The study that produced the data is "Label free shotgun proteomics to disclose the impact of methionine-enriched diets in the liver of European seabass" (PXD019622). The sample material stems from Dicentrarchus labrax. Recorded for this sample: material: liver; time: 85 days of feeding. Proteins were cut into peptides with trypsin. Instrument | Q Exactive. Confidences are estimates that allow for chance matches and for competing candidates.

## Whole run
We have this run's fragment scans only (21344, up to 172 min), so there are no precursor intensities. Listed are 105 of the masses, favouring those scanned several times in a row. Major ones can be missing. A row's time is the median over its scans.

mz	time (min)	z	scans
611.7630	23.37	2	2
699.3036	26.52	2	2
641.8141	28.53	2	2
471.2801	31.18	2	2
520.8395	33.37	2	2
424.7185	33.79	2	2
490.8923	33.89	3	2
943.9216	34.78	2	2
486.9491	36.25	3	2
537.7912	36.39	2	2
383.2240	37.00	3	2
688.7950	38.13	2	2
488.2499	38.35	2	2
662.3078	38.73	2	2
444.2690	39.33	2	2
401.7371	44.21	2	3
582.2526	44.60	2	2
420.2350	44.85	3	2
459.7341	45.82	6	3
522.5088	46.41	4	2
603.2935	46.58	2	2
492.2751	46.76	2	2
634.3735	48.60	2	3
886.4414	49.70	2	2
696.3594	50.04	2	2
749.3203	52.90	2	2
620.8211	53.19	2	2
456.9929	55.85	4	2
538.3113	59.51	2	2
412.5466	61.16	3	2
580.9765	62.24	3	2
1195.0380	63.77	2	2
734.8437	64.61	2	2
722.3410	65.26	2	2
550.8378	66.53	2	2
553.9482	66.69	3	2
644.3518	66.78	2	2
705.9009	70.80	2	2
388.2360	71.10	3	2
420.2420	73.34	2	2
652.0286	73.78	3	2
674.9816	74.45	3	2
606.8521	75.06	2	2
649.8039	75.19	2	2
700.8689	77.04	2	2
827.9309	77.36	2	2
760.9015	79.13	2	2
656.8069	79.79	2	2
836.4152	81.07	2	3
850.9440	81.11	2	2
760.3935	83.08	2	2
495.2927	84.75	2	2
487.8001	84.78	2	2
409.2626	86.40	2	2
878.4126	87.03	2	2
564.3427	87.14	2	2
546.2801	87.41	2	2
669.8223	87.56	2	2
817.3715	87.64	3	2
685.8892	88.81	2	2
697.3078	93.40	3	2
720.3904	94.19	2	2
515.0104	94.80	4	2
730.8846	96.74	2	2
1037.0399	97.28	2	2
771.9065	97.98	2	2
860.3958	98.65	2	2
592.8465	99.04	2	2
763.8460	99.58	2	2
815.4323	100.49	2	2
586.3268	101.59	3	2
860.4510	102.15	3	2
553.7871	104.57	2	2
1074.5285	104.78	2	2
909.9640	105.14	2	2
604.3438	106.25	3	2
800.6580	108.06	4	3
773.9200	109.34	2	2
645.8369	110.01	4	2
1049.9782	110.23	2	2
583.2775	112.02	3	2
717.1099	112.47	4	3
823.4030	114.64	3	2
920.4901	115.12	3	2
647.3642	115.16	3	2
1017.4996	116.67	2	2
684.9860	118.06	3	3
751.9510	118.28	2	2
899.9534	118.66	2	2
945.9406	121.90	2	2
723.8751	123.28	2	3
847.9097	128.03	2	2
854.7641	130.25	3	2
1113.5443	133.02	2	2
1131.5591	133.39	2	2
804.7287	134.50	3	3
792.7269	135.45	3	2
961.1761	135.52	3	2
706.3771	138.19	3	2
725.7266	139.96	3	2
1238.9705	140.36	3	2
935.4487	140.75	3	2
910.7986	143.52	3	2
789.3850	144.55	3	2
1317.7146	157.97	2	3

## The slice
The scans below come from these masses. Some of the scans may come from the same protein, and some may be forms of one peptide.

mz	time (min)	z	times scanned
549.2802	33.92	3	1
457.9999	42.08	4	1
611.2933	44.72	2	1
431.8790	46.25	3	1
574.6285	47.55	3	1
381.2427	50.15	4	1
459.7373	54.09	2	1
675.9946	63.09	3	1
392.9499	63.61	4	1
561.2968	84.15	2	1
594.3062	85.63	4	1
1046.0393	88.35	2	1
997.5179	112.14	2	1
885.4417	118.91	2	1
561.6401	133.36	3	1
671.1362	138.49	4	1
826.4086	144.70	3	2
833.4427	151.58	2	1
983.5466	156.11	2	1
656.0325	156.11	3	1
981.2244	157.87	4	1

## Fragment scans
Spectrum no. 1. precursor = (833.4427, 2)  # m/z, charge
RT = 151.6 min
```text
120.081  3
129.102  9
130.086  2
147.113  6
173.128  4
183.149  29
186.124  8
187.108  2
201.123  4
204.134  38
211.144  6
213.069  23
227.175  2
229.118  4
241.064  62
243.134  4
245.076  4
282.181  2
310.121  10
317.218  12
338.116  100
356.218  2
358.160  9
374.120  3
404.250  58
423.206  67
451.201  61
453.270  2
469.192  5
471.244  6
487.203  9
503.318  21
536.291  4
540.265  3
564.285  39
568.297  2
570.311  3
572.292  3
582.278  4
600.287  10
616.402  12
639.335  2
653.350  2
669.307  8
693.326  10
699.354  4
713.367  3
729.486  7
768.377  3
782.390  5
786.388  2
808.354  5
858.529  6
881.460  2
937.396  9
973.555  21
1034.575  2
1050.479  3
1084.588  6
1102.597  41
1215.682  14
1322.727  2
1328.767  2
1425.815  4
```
Fragment assignments:
- y(1), 147.113
- y(2), 204.134
- y(3), 317.218
- y(4), 404.250
- y(5), 503.318
- y(6), 616.402
- y(7), 729.486
- y(8), 858.529
- y(9), 973.555
- y(10), 1102.597
- y(11), 1215.682
- y(12), 1328.767
- y(13), 1425.815
- b(2), 241.064
- b(3), 338.116
- b(4), 451.201
- b(5), 564.285
- b(6), 693.326
- b(7), 808.354
- b(8), 937.396
- b(9), 1050.479
- y(1)-H2O, 129.102
- y(1)-NH3, 130.086
- y(2)-H2O, 186.124
- y(2)-NH3, 187.108
- y(10)-H2O, 1084.588
- a(2), 213.069
- a(3), 310.121
- a(4), 423.206
- a(5), 536.291
- int. SI-CO, 173.128
- int. PL-CO, 183.149
- int. SI, 201.123
- int. PL, 211.144
- int. LL, 227.175
- int. LE, 243.134
- int. ED, 245.076
- int. LLE, 356.218
- int. LED, 358.160
- int. EDE, 374.120
- int. PLLE, 453.270
- int. LLED, 471.244
- int. LEDE, 487.203
- int. PLLED, 568.297
First choice: C[Pyro-carbamidomethyl]PPLLEDELLVSIGK
Confidence: leaning
Protein: NADP-dependent oxidoreductase domain-containing protein (LOC127353522, A0A8C4NWF5), if the peptide is right

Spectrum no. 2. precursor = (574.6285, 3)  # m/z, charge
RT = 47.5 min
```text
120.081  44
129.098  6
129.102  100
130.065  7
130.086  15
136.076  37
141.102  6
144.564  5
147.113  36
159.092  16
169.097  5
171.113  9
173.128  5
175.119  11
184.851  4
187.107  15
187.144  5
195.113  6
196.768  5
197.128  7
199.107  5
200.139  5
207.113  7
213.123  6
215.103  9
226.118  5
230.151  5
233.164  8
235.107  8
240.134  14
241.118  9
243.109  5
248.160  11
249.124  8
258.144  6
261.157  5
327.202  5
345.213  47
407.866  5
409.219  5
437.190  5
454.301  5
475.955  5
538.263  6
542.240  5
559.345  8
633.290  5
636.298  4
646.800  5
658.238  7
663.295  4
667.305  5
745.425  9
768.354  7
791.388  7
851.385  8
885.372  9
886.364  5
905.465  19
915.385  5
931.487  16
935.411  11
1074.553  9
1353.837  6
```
Fragment assignments:
- y(1), 147.113
- y(2), 248.160
- y(3), 345.213
- y(5), 559.345
- y(6), 745.425
- y(8), 931.487
- b(2), 258.144
- b(5), 663.295
- b(6), 791.388
- y(1)-H2O, 129.102
- y(1)-NH3, 130.086
- y(3)-H2O, 327.202
- b(2)-H2O, 240.134
- b(2)-NH3, 241.118
- a(2), 230.151
- F immonium, 120.081
- W immonium, 159.092
First choice: KEFEEKGEWTLPTK
Confidence: confident
Protein: Palmitoyl-protein thioesterase ABHD10, mitochondrial (A0A8P4KE15)

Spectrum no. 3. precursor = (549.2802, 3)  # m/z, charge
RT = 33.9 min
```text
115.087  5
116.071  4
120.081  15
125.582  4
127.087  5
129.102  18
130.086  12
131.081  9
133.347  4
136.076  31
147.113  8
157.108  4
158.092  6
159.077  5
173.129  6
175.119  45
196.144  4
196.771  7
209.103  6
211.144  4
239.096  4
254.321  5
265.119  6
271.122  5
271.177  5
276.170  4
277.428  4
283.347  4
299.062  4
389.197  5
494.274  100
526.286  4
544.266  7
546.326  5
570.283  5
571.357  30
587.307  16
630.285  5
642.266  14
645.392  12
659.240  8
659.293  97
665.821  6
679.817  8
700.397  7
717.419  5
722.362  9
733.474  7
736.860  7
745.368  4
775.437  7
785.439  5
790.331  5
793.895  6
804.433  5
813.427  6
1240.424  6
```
Fragment assignments:
- y(1), 175.119
- y(5), 571.357
- y(6), 700.397
- y(8)++, 494.274
- y(13)++, 745.368
- b(5), 544.266
- b(6), 659.293
- b(7), 790.331
- b(11)++, 630.285
- b(12)++, 679.817
- y(1)-H2O, 157.108
- y(1)-NH3, 158.092
- y(2)-NH3, 271.177
- y(13)-NH3++, 736.860
- b(6)-NH3, 642.266
First choice: RGVAC[Carbamidomethyl]DMREPSVLR
Confidence: confident
Protein: Kynureninase (KYNU, A0A8C4ECR1)

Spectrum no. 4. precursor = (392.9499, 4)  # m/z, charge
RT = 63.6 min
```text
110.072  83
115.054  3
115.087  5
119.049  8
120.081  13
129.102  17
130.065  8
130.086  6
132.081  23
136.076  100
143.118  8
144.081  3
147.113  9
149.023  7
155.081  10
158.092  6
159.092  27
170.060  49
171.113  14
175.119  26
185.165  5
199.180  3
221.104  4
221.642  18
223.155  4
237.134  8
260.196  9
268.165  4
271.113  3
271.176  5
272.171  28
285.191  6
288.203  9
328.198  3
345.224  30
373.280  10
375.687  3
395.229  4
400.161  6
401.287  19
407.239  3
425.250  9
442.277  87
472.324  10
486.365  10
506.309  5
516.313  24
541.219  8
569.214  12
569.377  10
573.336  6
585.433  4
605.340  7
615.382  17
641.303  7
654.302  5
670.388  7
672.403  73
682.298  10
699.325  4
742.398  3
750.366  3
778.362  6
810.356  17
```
Fragment assignments:
- y(1), 175.119
- y(2), 288.203
- y(3), 345.224
- y(4), 442.277
- y(4)++, 221.642
- y(5), 605.340
- y(6), 742.398
- b(5), 699.325
- y(1)-NH3, 158.092
- y(2)-NH3, 271.176
- y(3)-NH3, 328.198
- y(4)-NH3, 425.250
- b(6)-NH3, 810.356
- int. GI-CO, 143.118
- int. PG, 155.081
- int. GI, 171.113
- int. PGI, 268.165
- int. FDH, 400.161
- H immonium, 110.072
- F immonium, 120.081
- Y immonium, 136.076
- W immonium, 159.092
First choice: WFDHIQHYPGIR
Confidence: confident
Protein: Eukaryotic translation elongation factor 1 epsilon-1 (EEF1E1, E6ZID9)

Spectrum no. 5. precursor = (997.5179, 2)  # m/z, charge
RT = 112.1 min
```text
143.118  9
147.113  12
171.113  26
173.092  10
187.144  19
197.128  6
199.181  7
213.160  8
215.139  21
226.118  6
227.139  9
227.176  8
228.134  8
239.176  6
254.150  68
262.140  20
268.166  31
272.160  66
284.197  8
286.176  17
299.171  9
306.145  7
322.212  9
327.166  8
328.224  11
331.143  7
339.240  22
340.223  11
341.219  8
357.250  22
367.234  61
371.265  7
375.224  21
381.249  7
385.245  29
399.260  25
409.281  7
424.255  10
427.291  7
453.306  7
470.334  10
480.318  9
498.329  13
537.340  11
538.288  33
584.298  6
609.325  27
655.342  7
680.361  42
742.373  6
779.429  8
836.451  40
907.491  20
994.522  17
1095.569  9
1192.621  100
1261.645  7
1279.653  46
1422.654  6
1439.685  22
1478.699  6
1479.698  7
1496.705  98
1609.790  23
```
Fragment assignments:
- y(1), 147.113
- y(2), 262.140
- y(3), 375.224
- y(4), 538.288
- y(5), 609.325
- y(6), 680.361
- y(7), 779.429
- y(8), 836.451
- y(9), 907.491
- y(10), 994.522
- y(11), 1095.569
- y(12), 1192.621
- y(13), 1279.653
- y(14), 1439.685
- y(15), 1496.705
- y(16), 1609.790
- b(2), 171.113
- b(3), 272.160
- b(4), 385.245
- b(5), 498.329
- y(13)-H2O, 1261.645
- y(14)-NH3, 1422.654
- y(15)-H2O, 1478.699
- b(3)-H2O, 254.150
- b(4)-H2O, 367.234
- b(5)-H2O, 480.318
- b(6)-H2O, 537.340
- a(2), 143.118
- a(4), 357.250
- a(5), 470.334
- int. AT, 173.092
- int. TL-CO, 187.144
- int. TL-H2O, 197.128
- int. LL-CO, 199.181
- int. TL, 215.139
- int. LL, 227.176
- int. AGV, 228.134
- int. ATL-H2O, 268.166
- int. LLG, 284.197
- int. ATL, 286.176
- int. AGVA, 299.171
- int. AAY, 306.145
- int. TLL, 328.224
- int. LGC[Carbamidomethyl], 331.143
- int. ATLL, 399.260
- y(15)-H2O M+1, 1479.698
First choice: VATLLGC[Carbamidomethyl]SPTSAGVAAYLDK
Confidence: confident
Protein: Kynureninase (KYNU, A0A8C4ECR1)

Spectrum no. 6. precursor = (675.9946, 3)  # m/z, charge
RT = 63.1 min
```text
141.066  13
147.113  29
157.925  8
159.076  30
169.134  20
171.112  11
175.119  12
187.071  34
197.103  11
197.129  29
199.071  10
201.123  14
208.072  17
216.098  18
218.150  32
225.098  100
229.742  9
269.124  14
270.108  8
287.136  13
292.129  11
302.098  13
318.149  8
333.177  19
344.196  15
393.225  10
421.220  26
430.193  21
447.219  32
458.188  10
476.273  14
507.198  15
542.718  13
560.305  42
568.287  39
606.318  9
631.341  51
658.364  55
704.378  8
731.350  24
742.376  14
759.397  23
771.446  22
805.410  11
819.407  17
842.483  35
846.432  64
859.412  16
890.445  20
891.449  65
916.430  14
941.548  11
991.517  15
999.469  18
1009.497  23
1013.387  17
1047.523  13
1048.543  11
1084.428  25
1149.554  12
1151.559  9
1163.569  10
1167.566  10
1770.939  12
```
Fragment assignments:
- y(1), 147.113
- y(2), 218.150
- y(3), 333.177
- y(4), 447.219
- y(5), 560.305
- y(6), 631.341
- y(7), 759.397
- y(8), 846.432
- y(9), 1009.497
- y(11), 1167.566
- b(2), 225.098
- b(4), 421.220
- b(5), 568.287
- b(6), 731.350
- b(7), 859.412
- b(8), 916.430
- y(2)-NH3, 201.123
- y(4)-NH3, 430.193
- y(7)-NH3, 742.376
- y(11)-H2O, 1149.554
- b(9)-H2O, 999.469
- a(2), 197.103
- a(4), 393.225
- int. GT-H2O, 141.066
- int. GT, 159.076
- int. PV-CO, 169.134
- int. DA, 187.071
- int. PV, 197.129
- int. SQ, 216.098
- int. QGT-H2O, 269.124
- int. QGT, 287.136
- int. YQ, 292.129
- int. PVF, 344.196
First choice: SHPVFYQGTYSQALNDAK
Confidence: confident
Protein: FAS-associated factor 2 (faf2, A0A8C4HVV3)

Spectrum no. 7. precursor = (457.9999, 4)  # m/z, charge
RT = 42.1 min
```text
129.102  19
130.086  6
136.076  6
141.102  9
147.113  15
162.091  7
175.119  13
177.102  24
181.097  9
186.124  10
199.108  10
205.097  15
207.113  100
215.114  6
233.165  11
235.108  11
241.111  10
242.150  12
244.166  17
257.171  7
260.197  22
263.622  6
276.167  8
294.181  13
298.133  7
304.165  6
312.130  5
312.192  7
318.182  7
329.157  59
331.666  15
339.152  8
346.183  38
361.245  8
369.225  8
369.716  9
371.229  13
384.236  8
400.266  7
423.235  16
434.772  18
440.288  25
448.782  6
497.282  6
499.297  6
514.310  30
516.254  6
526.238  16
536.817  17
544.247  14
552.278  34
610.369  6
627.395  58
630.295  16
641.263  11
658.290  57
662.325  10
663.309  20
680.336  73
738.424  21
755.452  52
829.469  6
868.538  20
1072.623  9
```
Fragment assignments:
- y(1), 147.113
- y(2), 244.166
- y(3), 400.266
- y(4), 514.310
- y(5), 627.395
- y(6), 755.452
- y(7), 868.538
- y(7)++, 434.772
- y(9), 1072.623
- y(9)++, 536.817
- b(3), 329.157
- b(5), 544.247
- b(6), 658.290
- y(1)-H2O, 129.102
- y(1)-NH3, 130.086
- y(4)-NH3, 497.282
- y(5)-NH3, 610.369
- y(6)-NH3, 738.424
- y(6)-NH3++, 369.716
- b(3)-NH3, 312.130
- b(5)-H2O, 526.238
- b(5)-H2O++, 263.622
- b(6)-NH3, 641.263
- a(5), 516.254
- a(6), 630.295
- int. GF-CO, 177.102
- int. GF, 205.097
- int. IQ, 242.150
- int. VGF, 304.165
- int. GFI, 318.182
- int. LNR, 384.236
First choice: RGDQSNVGFIQLNRPK
Confidence: confident
Protein: Enoyl-CoA hydratase, mitochondrial (echs1, A0A8C4DBT5)

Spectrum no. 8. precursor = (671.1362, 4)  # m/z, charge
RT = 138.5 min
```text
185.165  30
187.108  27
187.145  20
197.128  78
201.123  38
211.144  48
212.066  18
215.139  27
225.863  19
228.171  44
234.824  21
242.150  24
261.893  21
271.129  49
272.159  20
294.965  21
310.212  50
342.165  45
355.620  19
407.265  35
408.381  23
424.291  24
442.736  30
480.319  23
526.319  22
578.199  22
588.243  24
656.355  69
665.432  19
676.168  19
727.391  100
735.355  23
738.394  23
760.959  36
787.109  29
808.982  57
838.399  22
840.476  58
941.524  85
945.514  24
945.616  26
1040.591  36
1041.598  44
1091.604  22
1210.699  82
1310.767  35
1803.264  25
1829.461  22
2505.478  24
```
Fragment assignments:
- y(5), 656.355
- y(6), 727.391
- y(7), 840.476
- y(8), 941.524
- y(9), 1040.591
- y(11), 1210.699
- y(15)++, 808.982
- b(2), 228.171
- b(4), 424.291
- b(6), 665.432
- b(2)-NH3, 211.144
- b(4)-NH3, 407.265
- int. PVL, 310.212
- int. PLVGL, 480.319
- y(9) M+1, 1041.598
First choice: KVPVLQNNN[Deamidated]GPPLVGLVTIAC[Carbamidomethyl]HLVK
Confidence: leaning
Other candidates: KVPVLQNN[Deamidated]NGPPLVGLVTIAC[Carbamidomethyl]HLVK (doubtful); KVPVLQN[Deamidated]NNGPPLVGLVTIAC[Carbamidomethyl]HLVK (doubtful)
Protein: Eukaryotic translation elongation factor 1 epsilon-1 (EEF1E1, E6ZID9)

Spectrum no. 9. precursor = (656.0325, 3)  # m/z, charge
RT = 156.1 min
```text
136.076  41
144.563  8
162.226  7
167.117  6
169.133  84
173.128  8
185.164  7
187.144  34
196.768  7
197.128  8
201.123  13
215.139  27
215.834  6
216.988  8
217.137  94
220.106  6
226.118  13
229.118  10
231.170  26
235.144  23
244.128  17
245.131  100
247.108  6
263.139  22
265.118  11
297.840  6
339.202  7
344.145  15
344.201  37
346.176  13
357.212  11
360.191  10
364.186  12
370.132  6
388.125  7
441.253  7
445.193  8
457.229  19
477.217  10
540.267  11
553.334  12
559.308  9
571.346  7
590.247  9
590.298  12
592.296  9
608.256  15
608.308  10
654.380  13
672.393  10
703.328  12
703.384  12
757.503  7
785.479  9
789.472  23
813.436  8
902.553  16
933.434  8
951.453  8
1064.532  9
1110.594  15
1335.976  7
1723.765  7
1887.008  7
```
Fragment assignments:
- y(2), 231.170
- y(7), 789.472
- y(8), 902.553
- b(2), 245.131
- b(3), 344.201
- b(5), 608.308
- b(8), 951.453
- b(9), 1064.532
- b(5)-H2O, 590.298
- b(6)-H2O, 703.384
- b(8)-H2O, 933.434
- a(2), 217.137
- int. IDD, 344.145
- int. VYT-H2O, 346.176
- int. IDK, 357.212
- int. VYT, 364.186
- int. TIDD, 445.193
- int. IDDL, 457.229
- Y immonium, 136.076
First choice: LMVYTIDDLIDKLTTLV
Confidence: fairly confident
Protein: Palmitoyl-protein thioesterase ABHD10, mitochondrial (A0A8P4KE15)

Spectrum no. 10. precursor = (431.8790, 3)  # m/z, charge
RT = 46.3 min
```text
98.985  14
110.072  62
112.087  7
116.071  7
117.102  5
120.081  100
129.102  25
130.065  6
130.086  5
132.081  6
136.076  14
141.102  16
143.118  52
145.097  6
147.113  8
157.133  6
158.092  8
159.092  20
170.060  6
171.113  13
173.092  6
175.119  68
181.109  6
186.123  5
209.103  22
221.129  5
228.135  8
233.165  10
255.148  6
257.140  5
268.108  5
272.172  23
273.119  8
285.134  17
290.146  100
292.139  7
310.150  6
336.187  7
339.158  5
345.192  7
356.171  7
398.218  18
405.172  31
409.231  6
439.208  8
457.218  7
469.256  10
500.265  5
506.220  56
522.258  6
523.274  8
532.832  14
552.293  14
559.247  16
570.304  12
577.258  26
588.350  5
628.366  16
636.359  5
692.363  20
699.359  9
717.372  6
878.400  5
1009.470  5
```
Fragment assignments:
- y(1), 175.119
- y(2), 290.146
- y(3), 405.172
- y(4), 506.220
- y(5), 577.258
- b(3), 398.218
- b(4), 469.256
- b(5), 570.304
- b(6), 717.372
- y(1)-NH3, 158.092
- y(2)-NH3, 273.119
- y(5)-H2O, 559.247
- y(8)-H2O, 878.400
- b(5)-H2O, 552.293
- b(6)-H2O, 699.359
- a(2), 233.165
- int. AT-CO, 145.097
- int. AT, 173.092
- int. HA-CO, 181.109
- int. HA, 209.103
- int. FH-CO, 257.140
- int. FH, 285.134
- int. HAT-H2O, 292.139
- int. HAT, 310.150
- int. FHA, 356.171
- int. FHAT, 457.218
- H immonium, 110.072
- R-NH3 immonium, 112.087
- F immonium, 120.081
First choice: LFHATFATDDR
Confidence: confident
Protein: Enoyl-CoA hydratase, mitochondrial (echs1, A0A8C4DBT5)

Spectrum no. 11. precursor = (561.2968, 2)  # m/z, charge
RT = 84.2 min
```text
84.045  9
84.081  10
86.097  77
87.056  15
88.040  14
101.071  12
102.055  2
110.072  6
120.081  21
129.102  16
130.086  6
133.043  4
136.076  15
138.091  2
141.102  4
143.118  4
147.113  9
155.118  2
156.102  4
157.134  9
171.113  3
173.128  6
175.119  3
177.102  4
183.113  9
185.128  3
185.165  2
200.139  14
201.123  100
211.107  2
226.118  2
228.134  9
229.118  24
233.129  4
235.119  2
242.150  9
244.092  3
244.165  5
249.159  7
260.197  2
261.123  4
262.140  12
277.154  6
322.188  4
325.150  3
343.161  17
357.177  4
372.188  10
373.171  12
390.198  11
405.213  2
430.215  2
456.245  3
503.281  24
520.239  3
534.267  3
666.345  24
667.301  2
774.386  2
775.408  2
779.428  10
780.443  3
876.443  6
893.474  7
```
Fragment assignments:
- y(1), 147.113
- y(2), 262.140
- y(3), 390.198
- y(4), 503.281
- y(5), 666.345
- y(6), 779.428
- y(7), 893.474
- b(2), 229.118
- b(3), 343.161
- b(4), 456.245
- y(1)-H2O, 129.102
- y(1)-NH3, 130.086
- y(3)-H2O, 372.188
- y(3)-NH3, 373.171
- y(7)-NH3, 876.443
- b(2)-H2O, 211.107
- b(3)-H2O, 325.150
- a(1), 88.040
- a(2), 201.123
- int. LN-CO, 200.139
- int. LN, 228.134
- int. LQ, 242.150
- int. QD, 244.092
- int. LY-CO, 249.159
- int. LY, 277.154
- int. LQD, 357.177
- int. YLQ, 405.213
- int. YLQD, 520.239
- Q-NH3 immonium, 84.045
- K-NH3 immonium, 84.081
- L/I immonium, 86.097
- N immonium, 87.056
- Q immonium, 101.071
- Y immonium, 136.076
First choice: DLNLYLQDK
Confidence: confident
Protein: Eukaryotic translation elongation factor 1 epsilon-1 (EEF1E1, E6ZID9)

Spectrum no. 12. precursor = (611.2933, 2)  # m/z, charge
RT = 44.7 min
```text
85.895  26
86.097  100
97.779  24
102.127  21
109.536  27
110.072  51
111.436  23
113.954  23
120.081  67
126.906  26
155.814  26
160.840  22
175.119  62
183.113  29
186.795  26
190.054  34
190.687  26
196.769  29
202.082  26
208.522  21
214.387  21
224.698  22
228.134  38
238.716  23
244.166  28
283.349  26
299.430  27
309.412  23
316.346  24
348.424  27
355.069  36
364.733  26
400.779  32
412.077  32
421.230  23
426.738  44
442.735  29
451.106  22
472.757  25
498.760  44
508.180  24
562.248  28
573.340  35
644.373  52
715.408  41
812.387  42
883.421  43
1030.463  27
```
Fragment assignments: -
First choice: none found

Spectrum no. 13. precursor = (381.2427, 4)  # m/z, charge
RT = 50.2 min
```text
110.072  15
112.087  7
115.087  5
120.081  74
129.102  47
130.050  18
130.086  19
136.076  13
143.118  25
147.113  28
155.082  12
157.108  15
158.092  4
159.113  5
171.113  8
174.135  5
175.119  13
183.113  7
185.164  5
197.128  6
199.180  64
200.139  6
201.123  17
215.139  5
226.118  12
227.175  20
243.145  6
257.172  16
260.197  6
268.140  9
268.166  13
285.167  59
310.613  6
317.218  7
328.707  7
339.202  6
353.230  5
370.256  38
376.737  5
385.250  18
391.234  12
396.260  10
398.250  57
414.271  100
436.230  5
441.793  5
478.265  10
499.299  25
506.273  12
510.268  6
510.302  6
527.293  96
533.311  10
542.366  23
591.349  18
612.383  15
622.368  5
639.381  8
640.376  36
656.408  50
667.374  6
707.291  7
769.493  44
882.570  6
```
Fragment assignments:
- y(1), 147.113
- y(2), 260.197
- y(3), 317.218
- y(3)++, 159.113
- y(4), 414.271
- y(5), 542.366
- y(6), 656.408
- y(6)++, 328.707
- y(7), 769.493
- y(7)++, 385.250
- y(7)+++, 257.172
- y(8), 882.570
- y(8)++, 441.793
- b(2), 285.167
- b(3), 398.250
- b(4), 527.293
- b(5), 640.376
- y(1)-H2O, 129.102
- y(1)-NH3, 130.086
- y(4)-H2O, 396.260
- y(6)-NH3, 639.381
- b(2)-NH3, 268.140
- b(4)-NH3, 510.268
- b(5)-H2O, 622.368
- a(3), 370.256
- a(4), 499.299
- a(5), 612.383
- precursor-H2O++++, 376.737
- int. GL-CO, 143.118
- int. PG, 155.082
- int. GL, 171.113
- int. LL-CO, 199.180
- int. LL, 227.175
- int. NK, 243.145
- int. PGL, 268.166
- R-NH3 immonium, 112.087
First choice: RQLELLLNKPGLK
Confidence: tentative
Other candidates: RQLELILNKPGLK (tentative)
Protein: NADP-dependent oxidoreductase domain-containing protein (LOC127353522, A0A8C4NWF5)

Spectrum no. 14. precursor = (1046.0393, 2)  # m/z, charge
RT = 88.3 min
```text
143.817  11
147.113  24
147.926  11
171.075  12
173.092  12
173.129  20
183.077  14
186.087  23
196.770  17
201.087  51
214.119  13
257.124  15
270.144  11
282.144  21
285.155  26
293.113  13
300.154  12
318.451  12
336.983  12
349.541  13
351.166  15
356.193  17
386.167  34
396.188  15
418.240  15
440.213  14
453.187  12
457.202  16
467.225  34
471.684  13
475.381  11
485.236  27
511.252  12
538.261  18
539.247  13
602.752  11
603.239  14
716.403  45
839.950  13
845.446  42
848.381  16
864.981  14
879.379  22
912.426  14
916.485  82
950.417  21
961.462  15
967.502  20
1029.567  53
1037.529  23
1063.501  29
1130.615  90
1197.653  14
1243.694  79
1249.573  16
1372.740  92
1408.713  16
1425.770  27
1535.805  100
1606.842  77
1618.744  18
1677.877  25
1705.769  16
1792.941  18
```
Fragment assignments:
- y(1), 147.113
- y(6), 716.403
- y(7), 845.446
- y(8), 916.485
- y(9), 1029.567
- y(10), 1130.615
- y(11), 1243.694
- y(12), 1372.740
- y(13), 1535.805
- y(14), 1606.842
- y(15), 1677.877
- b(2), 201.087
- b(3), 300.154
- b(5), 485.236
- b(8), 848.381
- b(9), 961.462
- b(2)-H2O, 183.077
- b(3)-H2O, 282.144
- b(4)-H2O, 396.188
- b(5)-H2O, 467.225
- b(6)-H2O, 538.261
- b(6)-NH3, 539.247
- a(2), 173.092
- precursor-NH3++, 1037.529
- int. NA, 186.087
- int. VN, 214.119
- int. NAA, 257.124
- int. AVN, 285.155
- int. YE, 293.113
- int. AVNA, 356.193
First choice: EAVNAAYELTLAEGNRLEK
Confidence: confident
Protein: Enoyl-CoA hydratase, mitochondrial (echs1, A0A8C4DBT5)

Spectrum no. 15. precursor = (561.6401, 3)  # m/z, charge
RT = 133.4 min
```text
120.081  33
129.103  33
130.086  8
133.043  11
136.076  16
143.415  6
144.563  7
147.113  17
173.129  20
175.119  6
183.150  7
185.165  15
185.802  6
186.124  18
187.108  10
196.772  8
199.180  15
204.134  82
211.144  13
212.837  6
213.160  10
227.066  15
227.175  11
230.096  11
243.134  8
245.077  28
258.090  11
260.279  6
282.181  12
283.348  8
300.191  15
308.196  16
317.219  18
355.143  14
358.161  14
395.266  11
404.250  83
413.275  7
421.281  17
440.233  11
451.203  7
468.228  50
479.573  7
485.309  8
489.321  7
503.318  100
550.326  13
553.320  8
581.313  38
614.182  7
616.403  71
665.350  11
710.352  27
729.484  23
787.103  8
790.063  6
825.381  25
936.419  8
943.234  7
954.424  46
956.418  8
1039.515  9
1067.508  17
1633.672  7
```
Fragment assignments:
- y(1), 147.113
- y(2), 204.134
- y(3), 317.219
- y(4), 404.250
- y(5), 503.318
- y(6), 616.403
- y(7), 729.484
- b(2), 258.090
- b(3), 355.143
- b(4), 468.228
- b(5), 581.313
- b(6), 710.352
- b(7), 825.381
- b(8), 954.424
- b(9), 1067.508
- y(1)-H2O, 129.103
- y(1)-NH3, 130.086
- y(2)-H2O, 186.124
- y(2)-NH3, 187.108
- y(3)-NH3, 300.191
- y(5)-H2O, 485.309
- b(8)-H2O, 936.419
- a(1), 133.043
- a(2), 230.096
- a(4), 440.233
- a(5), 553.320
- a(9), 1039.515
- int. PL-CO, 183.150
- int. LV-CO, 185.165
- int. LL-CO, 199.180
- int. PL, 211.144
- int. LV, 213.160
- int. ED-H2O, 227.066
- int. LL, 227.175
- int. LE, 243.134
- int. ED, 245.077
- int. PPL, 308.196
- int. LED, 358.161
- int. LLVS, 413.275
- int. PPLL, 421.281
- int. PPLLE, 550.326
- int. PPLLED, 665.350
First choice: C[Carbamidomethyl]PPLLEDELLVSIGK
Confidence: confident
Protein: NADP-dependent oxidoreductase domain-containing protein (LOC127353522, A0A8C4NWF5)

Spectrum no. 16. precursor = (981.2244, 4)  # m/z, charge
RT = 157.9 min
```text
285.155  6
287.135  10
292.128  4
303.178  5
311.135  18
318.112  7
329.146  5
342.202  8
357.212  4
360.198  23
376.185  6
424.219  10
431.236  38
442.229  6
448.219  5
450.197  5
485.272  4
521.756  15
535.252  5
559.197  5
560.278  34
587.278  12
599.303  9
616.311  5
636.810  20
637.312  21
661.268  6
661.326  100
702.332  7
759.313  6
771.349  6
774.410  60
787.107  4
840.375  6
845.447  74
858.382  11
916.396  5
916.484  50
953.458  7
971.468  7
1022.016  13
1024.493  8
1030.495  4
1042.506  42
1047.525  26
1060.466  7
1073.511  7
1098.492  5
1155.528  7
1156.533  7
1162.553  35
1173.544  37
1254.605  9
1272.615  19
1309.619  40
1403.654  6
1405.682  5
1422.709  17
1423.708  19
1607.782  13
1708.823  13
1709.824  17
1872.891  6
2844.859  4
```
Fragment assignments:
- y(2), 303.178
- y(3), 360.198
- y(4), 431.236
- y(5), 560.278
- y(6), 661.326
- y(7), 774.410
- y(8), 845.447
- y(9), 916.484
- y(10), 1047.525
- y(11), 1162.553
- y(12), 1309.619
- y(13), 1422.709
- y(15), 1607.782
- y(16), 1708.823
- b(3), 342.202
- b(5), 599.303
- b(7), 771.349
- b(8), 858.382
- b(9), 971.468
- b(10), 1042.506
- b(11), 1173.544
- b(12), 1272.615
- b(13), 1403.654
- y(10)-NH3, 1030.495
- y(13)-NH3, 1405.682
- b(8)-H2O, 840.375
- b(9)-H2O, 953.458
- b(10)-H2O, 1024.493
- b(11)-H2O, 1155.528
- b(12)-H2O, 1254.605
- int. GVQ, 285.155
- int. TGQ, 287.135
- int. QY, 292.128
- int. DMA, 318.112
- int. LSGV, 357.212
- int. LFD, 376.185
- int. GVQY, 448.219
- int. YTGQ, 450.197
- b(11)-H2O M+1, 1156.533
- y(13) M+1, 1423.708
- y(16) M+1, 1709.824
First choice: VIEQEGDSIAMVMLSGVQYYTGQLFDMAAITEAGQR
Confidence: confident
Protein: Kynureninase (KYNU, A0A8C4ECR1)

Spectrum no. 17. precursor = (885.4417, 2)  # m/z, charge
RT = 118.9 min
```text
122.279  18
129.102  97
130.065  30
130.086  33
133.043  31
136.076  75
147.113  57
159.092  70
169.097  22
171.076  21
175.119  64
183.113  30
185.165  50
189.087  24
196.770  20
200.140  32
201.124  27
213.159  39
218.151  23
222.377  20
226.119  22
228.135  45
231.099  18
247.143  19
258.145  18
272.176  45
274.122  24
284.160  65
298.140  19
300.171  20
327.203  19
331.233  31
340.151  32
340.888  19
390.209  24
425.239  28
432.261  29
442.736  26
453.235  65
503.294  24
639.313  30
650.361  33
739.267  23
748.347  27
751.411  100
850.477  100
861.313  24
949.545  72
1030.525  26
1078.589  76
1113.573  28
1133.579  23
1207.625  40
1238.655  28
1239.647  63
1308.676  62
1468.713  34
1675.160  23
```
Fragment assignments:
- y(1), 175.119
- y(3), 390.209
- y(4), 503.294
- y(5), 650.361
- y(6), 751.411
- y(7), 850.477
- y(8), 949.545
- y(9), 1078.589
- y(10), 1207.625
- y(11), 1308.676
- y(12), 1468.713
- b(2), 189.087
- b(2)-H2O, 171.076
- b(3)-H2O, 284.160
- C(cam) immonium, 133.043
First choice: STLC[Carbamidomethyl]TEEVVTFLNTR
Confidence: confident
Protein: FAS-associated factor 2 (faf2, A0A8C4HVV3)

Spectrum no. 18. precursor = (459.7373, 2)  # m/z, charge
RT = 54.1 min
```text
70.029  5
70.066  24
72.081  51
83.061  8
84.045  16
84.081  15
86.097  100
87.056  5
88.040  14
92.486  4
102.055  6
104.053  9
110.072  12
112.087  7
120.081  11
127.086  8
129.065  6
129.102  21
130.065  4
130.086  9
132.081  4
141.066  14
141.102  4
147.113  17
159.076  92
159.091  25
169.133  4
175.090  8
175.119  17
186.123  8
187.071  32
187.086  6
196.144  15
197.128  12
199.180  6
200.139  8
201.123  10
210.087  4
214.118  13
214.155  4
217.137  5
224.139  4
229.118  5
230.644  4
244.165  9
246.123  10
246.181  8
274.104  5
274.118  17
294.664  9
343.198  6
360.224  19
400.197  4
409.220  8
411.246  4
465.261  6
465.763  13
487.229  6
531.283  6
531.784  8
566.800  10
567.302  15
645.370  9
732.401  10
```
Fragment assignments:
- y(1), 147.113
- y(2), 246.181
- y(3), 360.224
- y(5), 645.370
- y(6), 732.401
- b(2), 187.071
- b(3), 274.104
- y(1)-H2O, 129.102
- y(1)-NH3, 130.086
- y(3)-NH3, 343.198
- a(1), 88.040
- a(2), 159.076
- int. WVN, 400.197
- int. SWVN, 487.229
- V immonium, 72.081
- K-NH3 immonium, 84.081
- N immonium, 87.056
- W immonium, 159.091
First choice: DASWVNVK
Confidence: confident
Protein: NADP-dependent oxidoreductase domain-containing protein (LOC127353522, A0A8C4NWF5)

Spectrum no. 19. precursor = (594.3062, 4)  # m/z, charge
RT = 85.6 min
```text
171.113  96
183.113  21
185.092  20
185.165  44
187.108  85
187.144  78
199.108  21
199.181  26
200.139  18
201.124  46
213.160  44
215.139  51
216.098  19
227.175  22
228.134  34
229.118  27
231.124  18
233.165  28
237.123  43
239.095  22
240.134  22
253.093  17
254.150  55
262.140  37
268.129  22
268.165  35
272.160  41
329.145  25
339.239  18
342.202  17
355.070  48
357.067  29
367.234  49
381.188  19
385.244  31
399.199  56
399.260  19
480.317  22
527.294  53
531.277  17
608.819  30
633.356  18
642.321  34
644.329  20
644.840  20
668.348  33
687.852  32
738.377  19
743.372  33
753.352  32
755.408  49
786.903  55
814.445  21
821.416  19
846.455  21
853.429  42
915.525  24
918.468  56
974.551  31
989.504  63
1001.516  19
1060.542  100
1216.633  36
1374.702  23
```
Compared with scan 5, the neutral mass is about 380.17 Da heavier. Recurring here: that scan's b(2), b(3), b(4) and y(2). Shifted by that mass: that scan's y(1) to 527.294 (y(4) here), y(3) to 755.408 (y(6) here), y(4) to 918.468 (y(7) here), y(5) to 989.504 (y(8) here), y(6) to 1060.542 (y(9) here).
Fragment assignments:
- y(2), 262.140
- y(3), 399.199
- y(4), 527.294
- y(5), 642.321
- y(6), 755.408
- y(7), 918.468
- y(8), 989.504
- y(9), 1060.542
- y(11), 1216.633
- y(11)++, 608.819
- y(13), 1374.702
- y(13)++, 687.852
- y(14)++, 738.377
- y(15)++, 786.903
- b(2), 171.113
- b(3), 272.160
- b(4), 385.244
- b(22)+++, 743.372
- y(3)-H2O, 381.188
- y(16)-H2O++, 821.416
- b(3)-H2O, 254.150
- b(4)-H2O, 367.234
- b(5)-H2O, 480.317
- int. SP, 185.092
- int. TL-CO, 187.144
- int. PT, 199.108
- int. LL-CO, 199.181
- int. LD-CO, 201.124
- int. TL, 215.139
- int. SAG, 216.098
- int. LL, 227.175
- int. AGV, 228.134
- int. LD, 229.118
- int. HD, 253.093
- int. ATLL, 399.260
First choice: VATLLGC[Carbamidomethyl]SPTSAGVAAYLDKHDK
Confidence: confident
Protein: Kynureninase (KYNU, A0A8C4ECR1)

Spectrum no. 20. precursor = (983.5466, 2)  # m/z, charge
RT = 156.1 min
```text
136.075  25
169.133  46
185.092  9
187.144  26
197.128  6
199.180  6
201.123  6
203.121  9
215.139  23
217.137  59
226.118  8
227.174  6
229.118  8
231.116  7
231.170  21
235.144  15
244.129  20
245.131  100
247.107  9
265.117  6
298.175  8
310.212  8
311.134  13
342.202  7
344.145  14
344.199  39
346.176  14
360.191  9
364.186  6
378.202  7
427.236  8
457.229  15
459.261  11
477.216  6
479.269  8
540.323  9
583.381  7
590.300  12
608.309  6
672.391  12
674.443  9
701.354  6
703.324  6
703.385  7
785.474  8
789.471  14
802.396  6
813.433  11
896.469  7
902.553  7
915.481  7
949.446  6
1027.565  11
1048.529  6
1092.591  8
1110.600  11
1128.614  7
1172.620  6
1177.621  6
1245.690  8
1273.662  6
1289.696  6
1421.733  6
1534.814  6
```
The same neutral mass as scan 9, at another charge and at about the same time. Recurring here: that scan's b(2), b(3), b(5), y(2), y(7) and y(8).
Fragment assignments:
- y(2), 231.170
- y(6), 674.443
- y(7), 789.471
- y(8), 902.553
- y(11), 1245.690
- b(2), 245.131
- b(3), 344.199
- b(5), 608.309
- b(10), 1177.621
- b(5)-H2O, 590.300
- b(6)-H2O, 703.385
- a(2), 217.137
- int. DLI, 342.202
- int. IDD, 344.145
- int. VYT-H2O, 346.176
- int. YTI-H2O, 360.191
- int. VYT, 364.186
- int. YTI, 378.202
- int. IDDL, 457.229
- Y immonium, 136.075
First choice: LMVYTIDDLIDKLTTLV
Confidence: confident
Protein: Palmitoyl-protein thioesterase ABHD10, mitochondrial (A0A8P4KE15)

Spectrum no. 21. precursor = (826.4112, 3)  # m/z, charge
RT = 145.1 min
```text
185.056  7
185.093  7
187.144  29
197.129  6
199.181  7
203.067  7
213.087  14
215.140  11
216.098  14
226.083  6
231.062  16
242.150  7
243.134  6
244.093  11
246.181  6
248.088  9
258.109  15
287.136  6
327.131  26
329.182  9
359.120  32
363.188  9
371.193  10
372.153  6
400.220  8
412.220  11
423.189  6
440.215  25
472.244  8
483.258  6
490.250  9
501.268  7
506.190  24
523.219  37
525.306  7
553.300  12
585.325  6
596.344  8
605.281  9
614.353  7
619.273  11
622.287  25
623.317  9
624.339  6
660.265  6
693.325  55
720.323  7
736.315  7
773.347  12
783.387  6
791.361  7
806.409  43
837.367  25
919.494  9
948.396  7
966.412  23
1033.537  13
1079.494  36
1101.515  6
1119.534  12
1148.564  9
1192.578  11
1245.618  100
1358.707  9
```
Fragment assignments:
- y(3), 363.188
- y(4), 523.219
- y(5), 622.287
- y(6), 693.325
- y(7), 806.409
- y(8), 919.494
- y(9), 1033.537
- y(10), 1148.564
- y(11), 1245.618
- y(11)++, 623.317
- y(12), 1358.707
- b(2), 231.062
- b(3), 359.120
- b(4), 506.190
- b(5), 619.273
- b(6), 720.323
- b(7), 791.361
- b(10), 1119.534
- b(7)-H2O, 773.347
- b(10)-H2O, 1101.515
- a(2), 203.067
- int. PD-CO, 185.093
- int. LT-CO, 187.144
- int. LT-H2O, 197.129
- int. PD, 213.087
- int. LT, 215.140
- int. SQ, 216.098
- int. QL, 242.150
- int. DQ, 244.093
- int. ASQ, 287.136
- int. PDN, 327.131
- int. SQL, 329.182
- int. ASQL, 400.220
- int. LPDN, 440.215
- int. PDNLI, 553.300
- int. PDNLIA, 624.339
First choice: DDQFLTASQLLPDNLIAVC[Carbamidomethyl]SEK
Confidence: confident
Protein: S-formylglutathione hydrolase (esd, A0A8P4K8E5)

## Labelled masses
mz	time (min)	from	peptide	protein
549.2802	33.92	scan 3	RGVAC[Carbamidomethyl]DMREPSVLR	KYNU
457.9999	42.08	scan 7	RGDQSNVGFIQLNRPK	echs1
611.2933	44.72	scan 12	unassigned	-
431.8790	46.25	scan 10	LFHATFATDDR	echs1
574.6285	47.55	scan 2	KEFEEKGEWTLPTK	Palmitoyl-protein thioesterase ABHD10, mitochondrial (A0A8P4KE15)
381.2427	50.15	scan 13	RQLELLLNKPGLK (I or L uncertain)	NADP-dependent oxidoreductase domain-containing protein (A0A8C4NWF5)
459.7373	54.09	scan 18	DASWVNVK	NADP-dependent oxidoreductase domain-containing protein (A0A8C4NWF5)
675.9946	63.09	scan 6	SHPVFYQGTYSQALNDAK	faf2
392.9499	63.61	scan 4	WFDHIQHYPGIR	EEF1E1
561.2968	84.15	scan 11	DLNLYLQDK	EEF1E1
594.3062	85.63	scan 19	VATLLGC[Carbamidomethyl]SPTSAGVAAYLDKHDK	KYNU
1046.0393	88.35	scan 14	EAVNAAYELTLAEGNRLEK	echs1
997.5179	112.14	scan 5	VATLLGC[Carbamidomethyl]SPTSAGVAAYLDK	KYNU
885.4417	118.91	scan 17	STLC[Carbamidomethyl]TEEVVTFLNTR	faf2
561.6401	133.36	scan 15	C[Carbamidomethyl]PPLLEDELLVSIGK	NADP-dependent oxidoreductase domain-containing protein (A0A8C4NWF5)
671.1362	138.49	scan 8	KVPVLQNNN[Deamidated]GPPLVGLVTIAC[Carbamidomethyl]HLVK (uncertain)	EEF1E1
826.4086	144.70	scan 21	DDQFLTASQLLPDNLIAVC[Carbamidomethyl]SEK	esd
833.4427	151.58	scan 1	C[Pyro-carbamidomethyl]PPLLEDELLVSIGK (uncertain)	NADP-dependent oxidoreductase domain-containing protein (A0A8C4NWF5), if the peptide is right
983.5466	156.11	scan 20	LMVYTIDDLIDKLTTLV	Palmitoyl-protein thioesterase ABHD10, mitochondrial (A0A8P4KE15)
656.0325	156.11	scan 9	LMVYTIDDLIDKLTTLV	Palmitoyl-protein thioesterase ABHD10, mitochondrial (A0A8P4KE15)
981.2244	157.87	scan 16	VIEQEGDSIAMVMLSGVQYYTGQLFDMAAITEAGQR	KYNU

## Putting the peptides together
- Scans 2, 9 and 20: 2 peptides of Palmitoyl-protein thioesterase ABHD10, mitochondrial (A0A8P4KE15). These scans cover residues 204-217 and 298-314 of its 314 residues.
- Scans 3, 5, 16 and 19: 4 peptides of Kynureninase (KYNU, A0A8C4ECR1). These scans cover residues 16-38, 207-242 and 421-434 of its 469 residues.
- Scans 4, 8 and 11: 3 peptides of Eukaryotic translation elongation factor 1 epsilon-1 (EEF1E1, E6ZID9). These scans cover residues 28-52, 95-103 and 143-154 of its 173 residues.
- Scans 6 and 17: 2 peptides of FAS-associated factor 2 (faf2, A0A8C4HVV3). These scans cover residues 150-167 and 191-205 of its 445 residues.
- Scans 7, 10 and 14: 3 peptides of Enoyl-CoA hydratase, mitochondrial (echs1, A0A8C4DBT5). These scans cover residues 67-82, 268-286 and 288-298 of its 316 residues.
- Scans 13, 15 and 18: 3 peptides of NADP-dependent oxidoreductase domain-containing protein (LOC127353522, A0A8C4NWF5). These scans cover residues 174-186 and 227-249 of its 341 residues. Scan 1 may belong here too.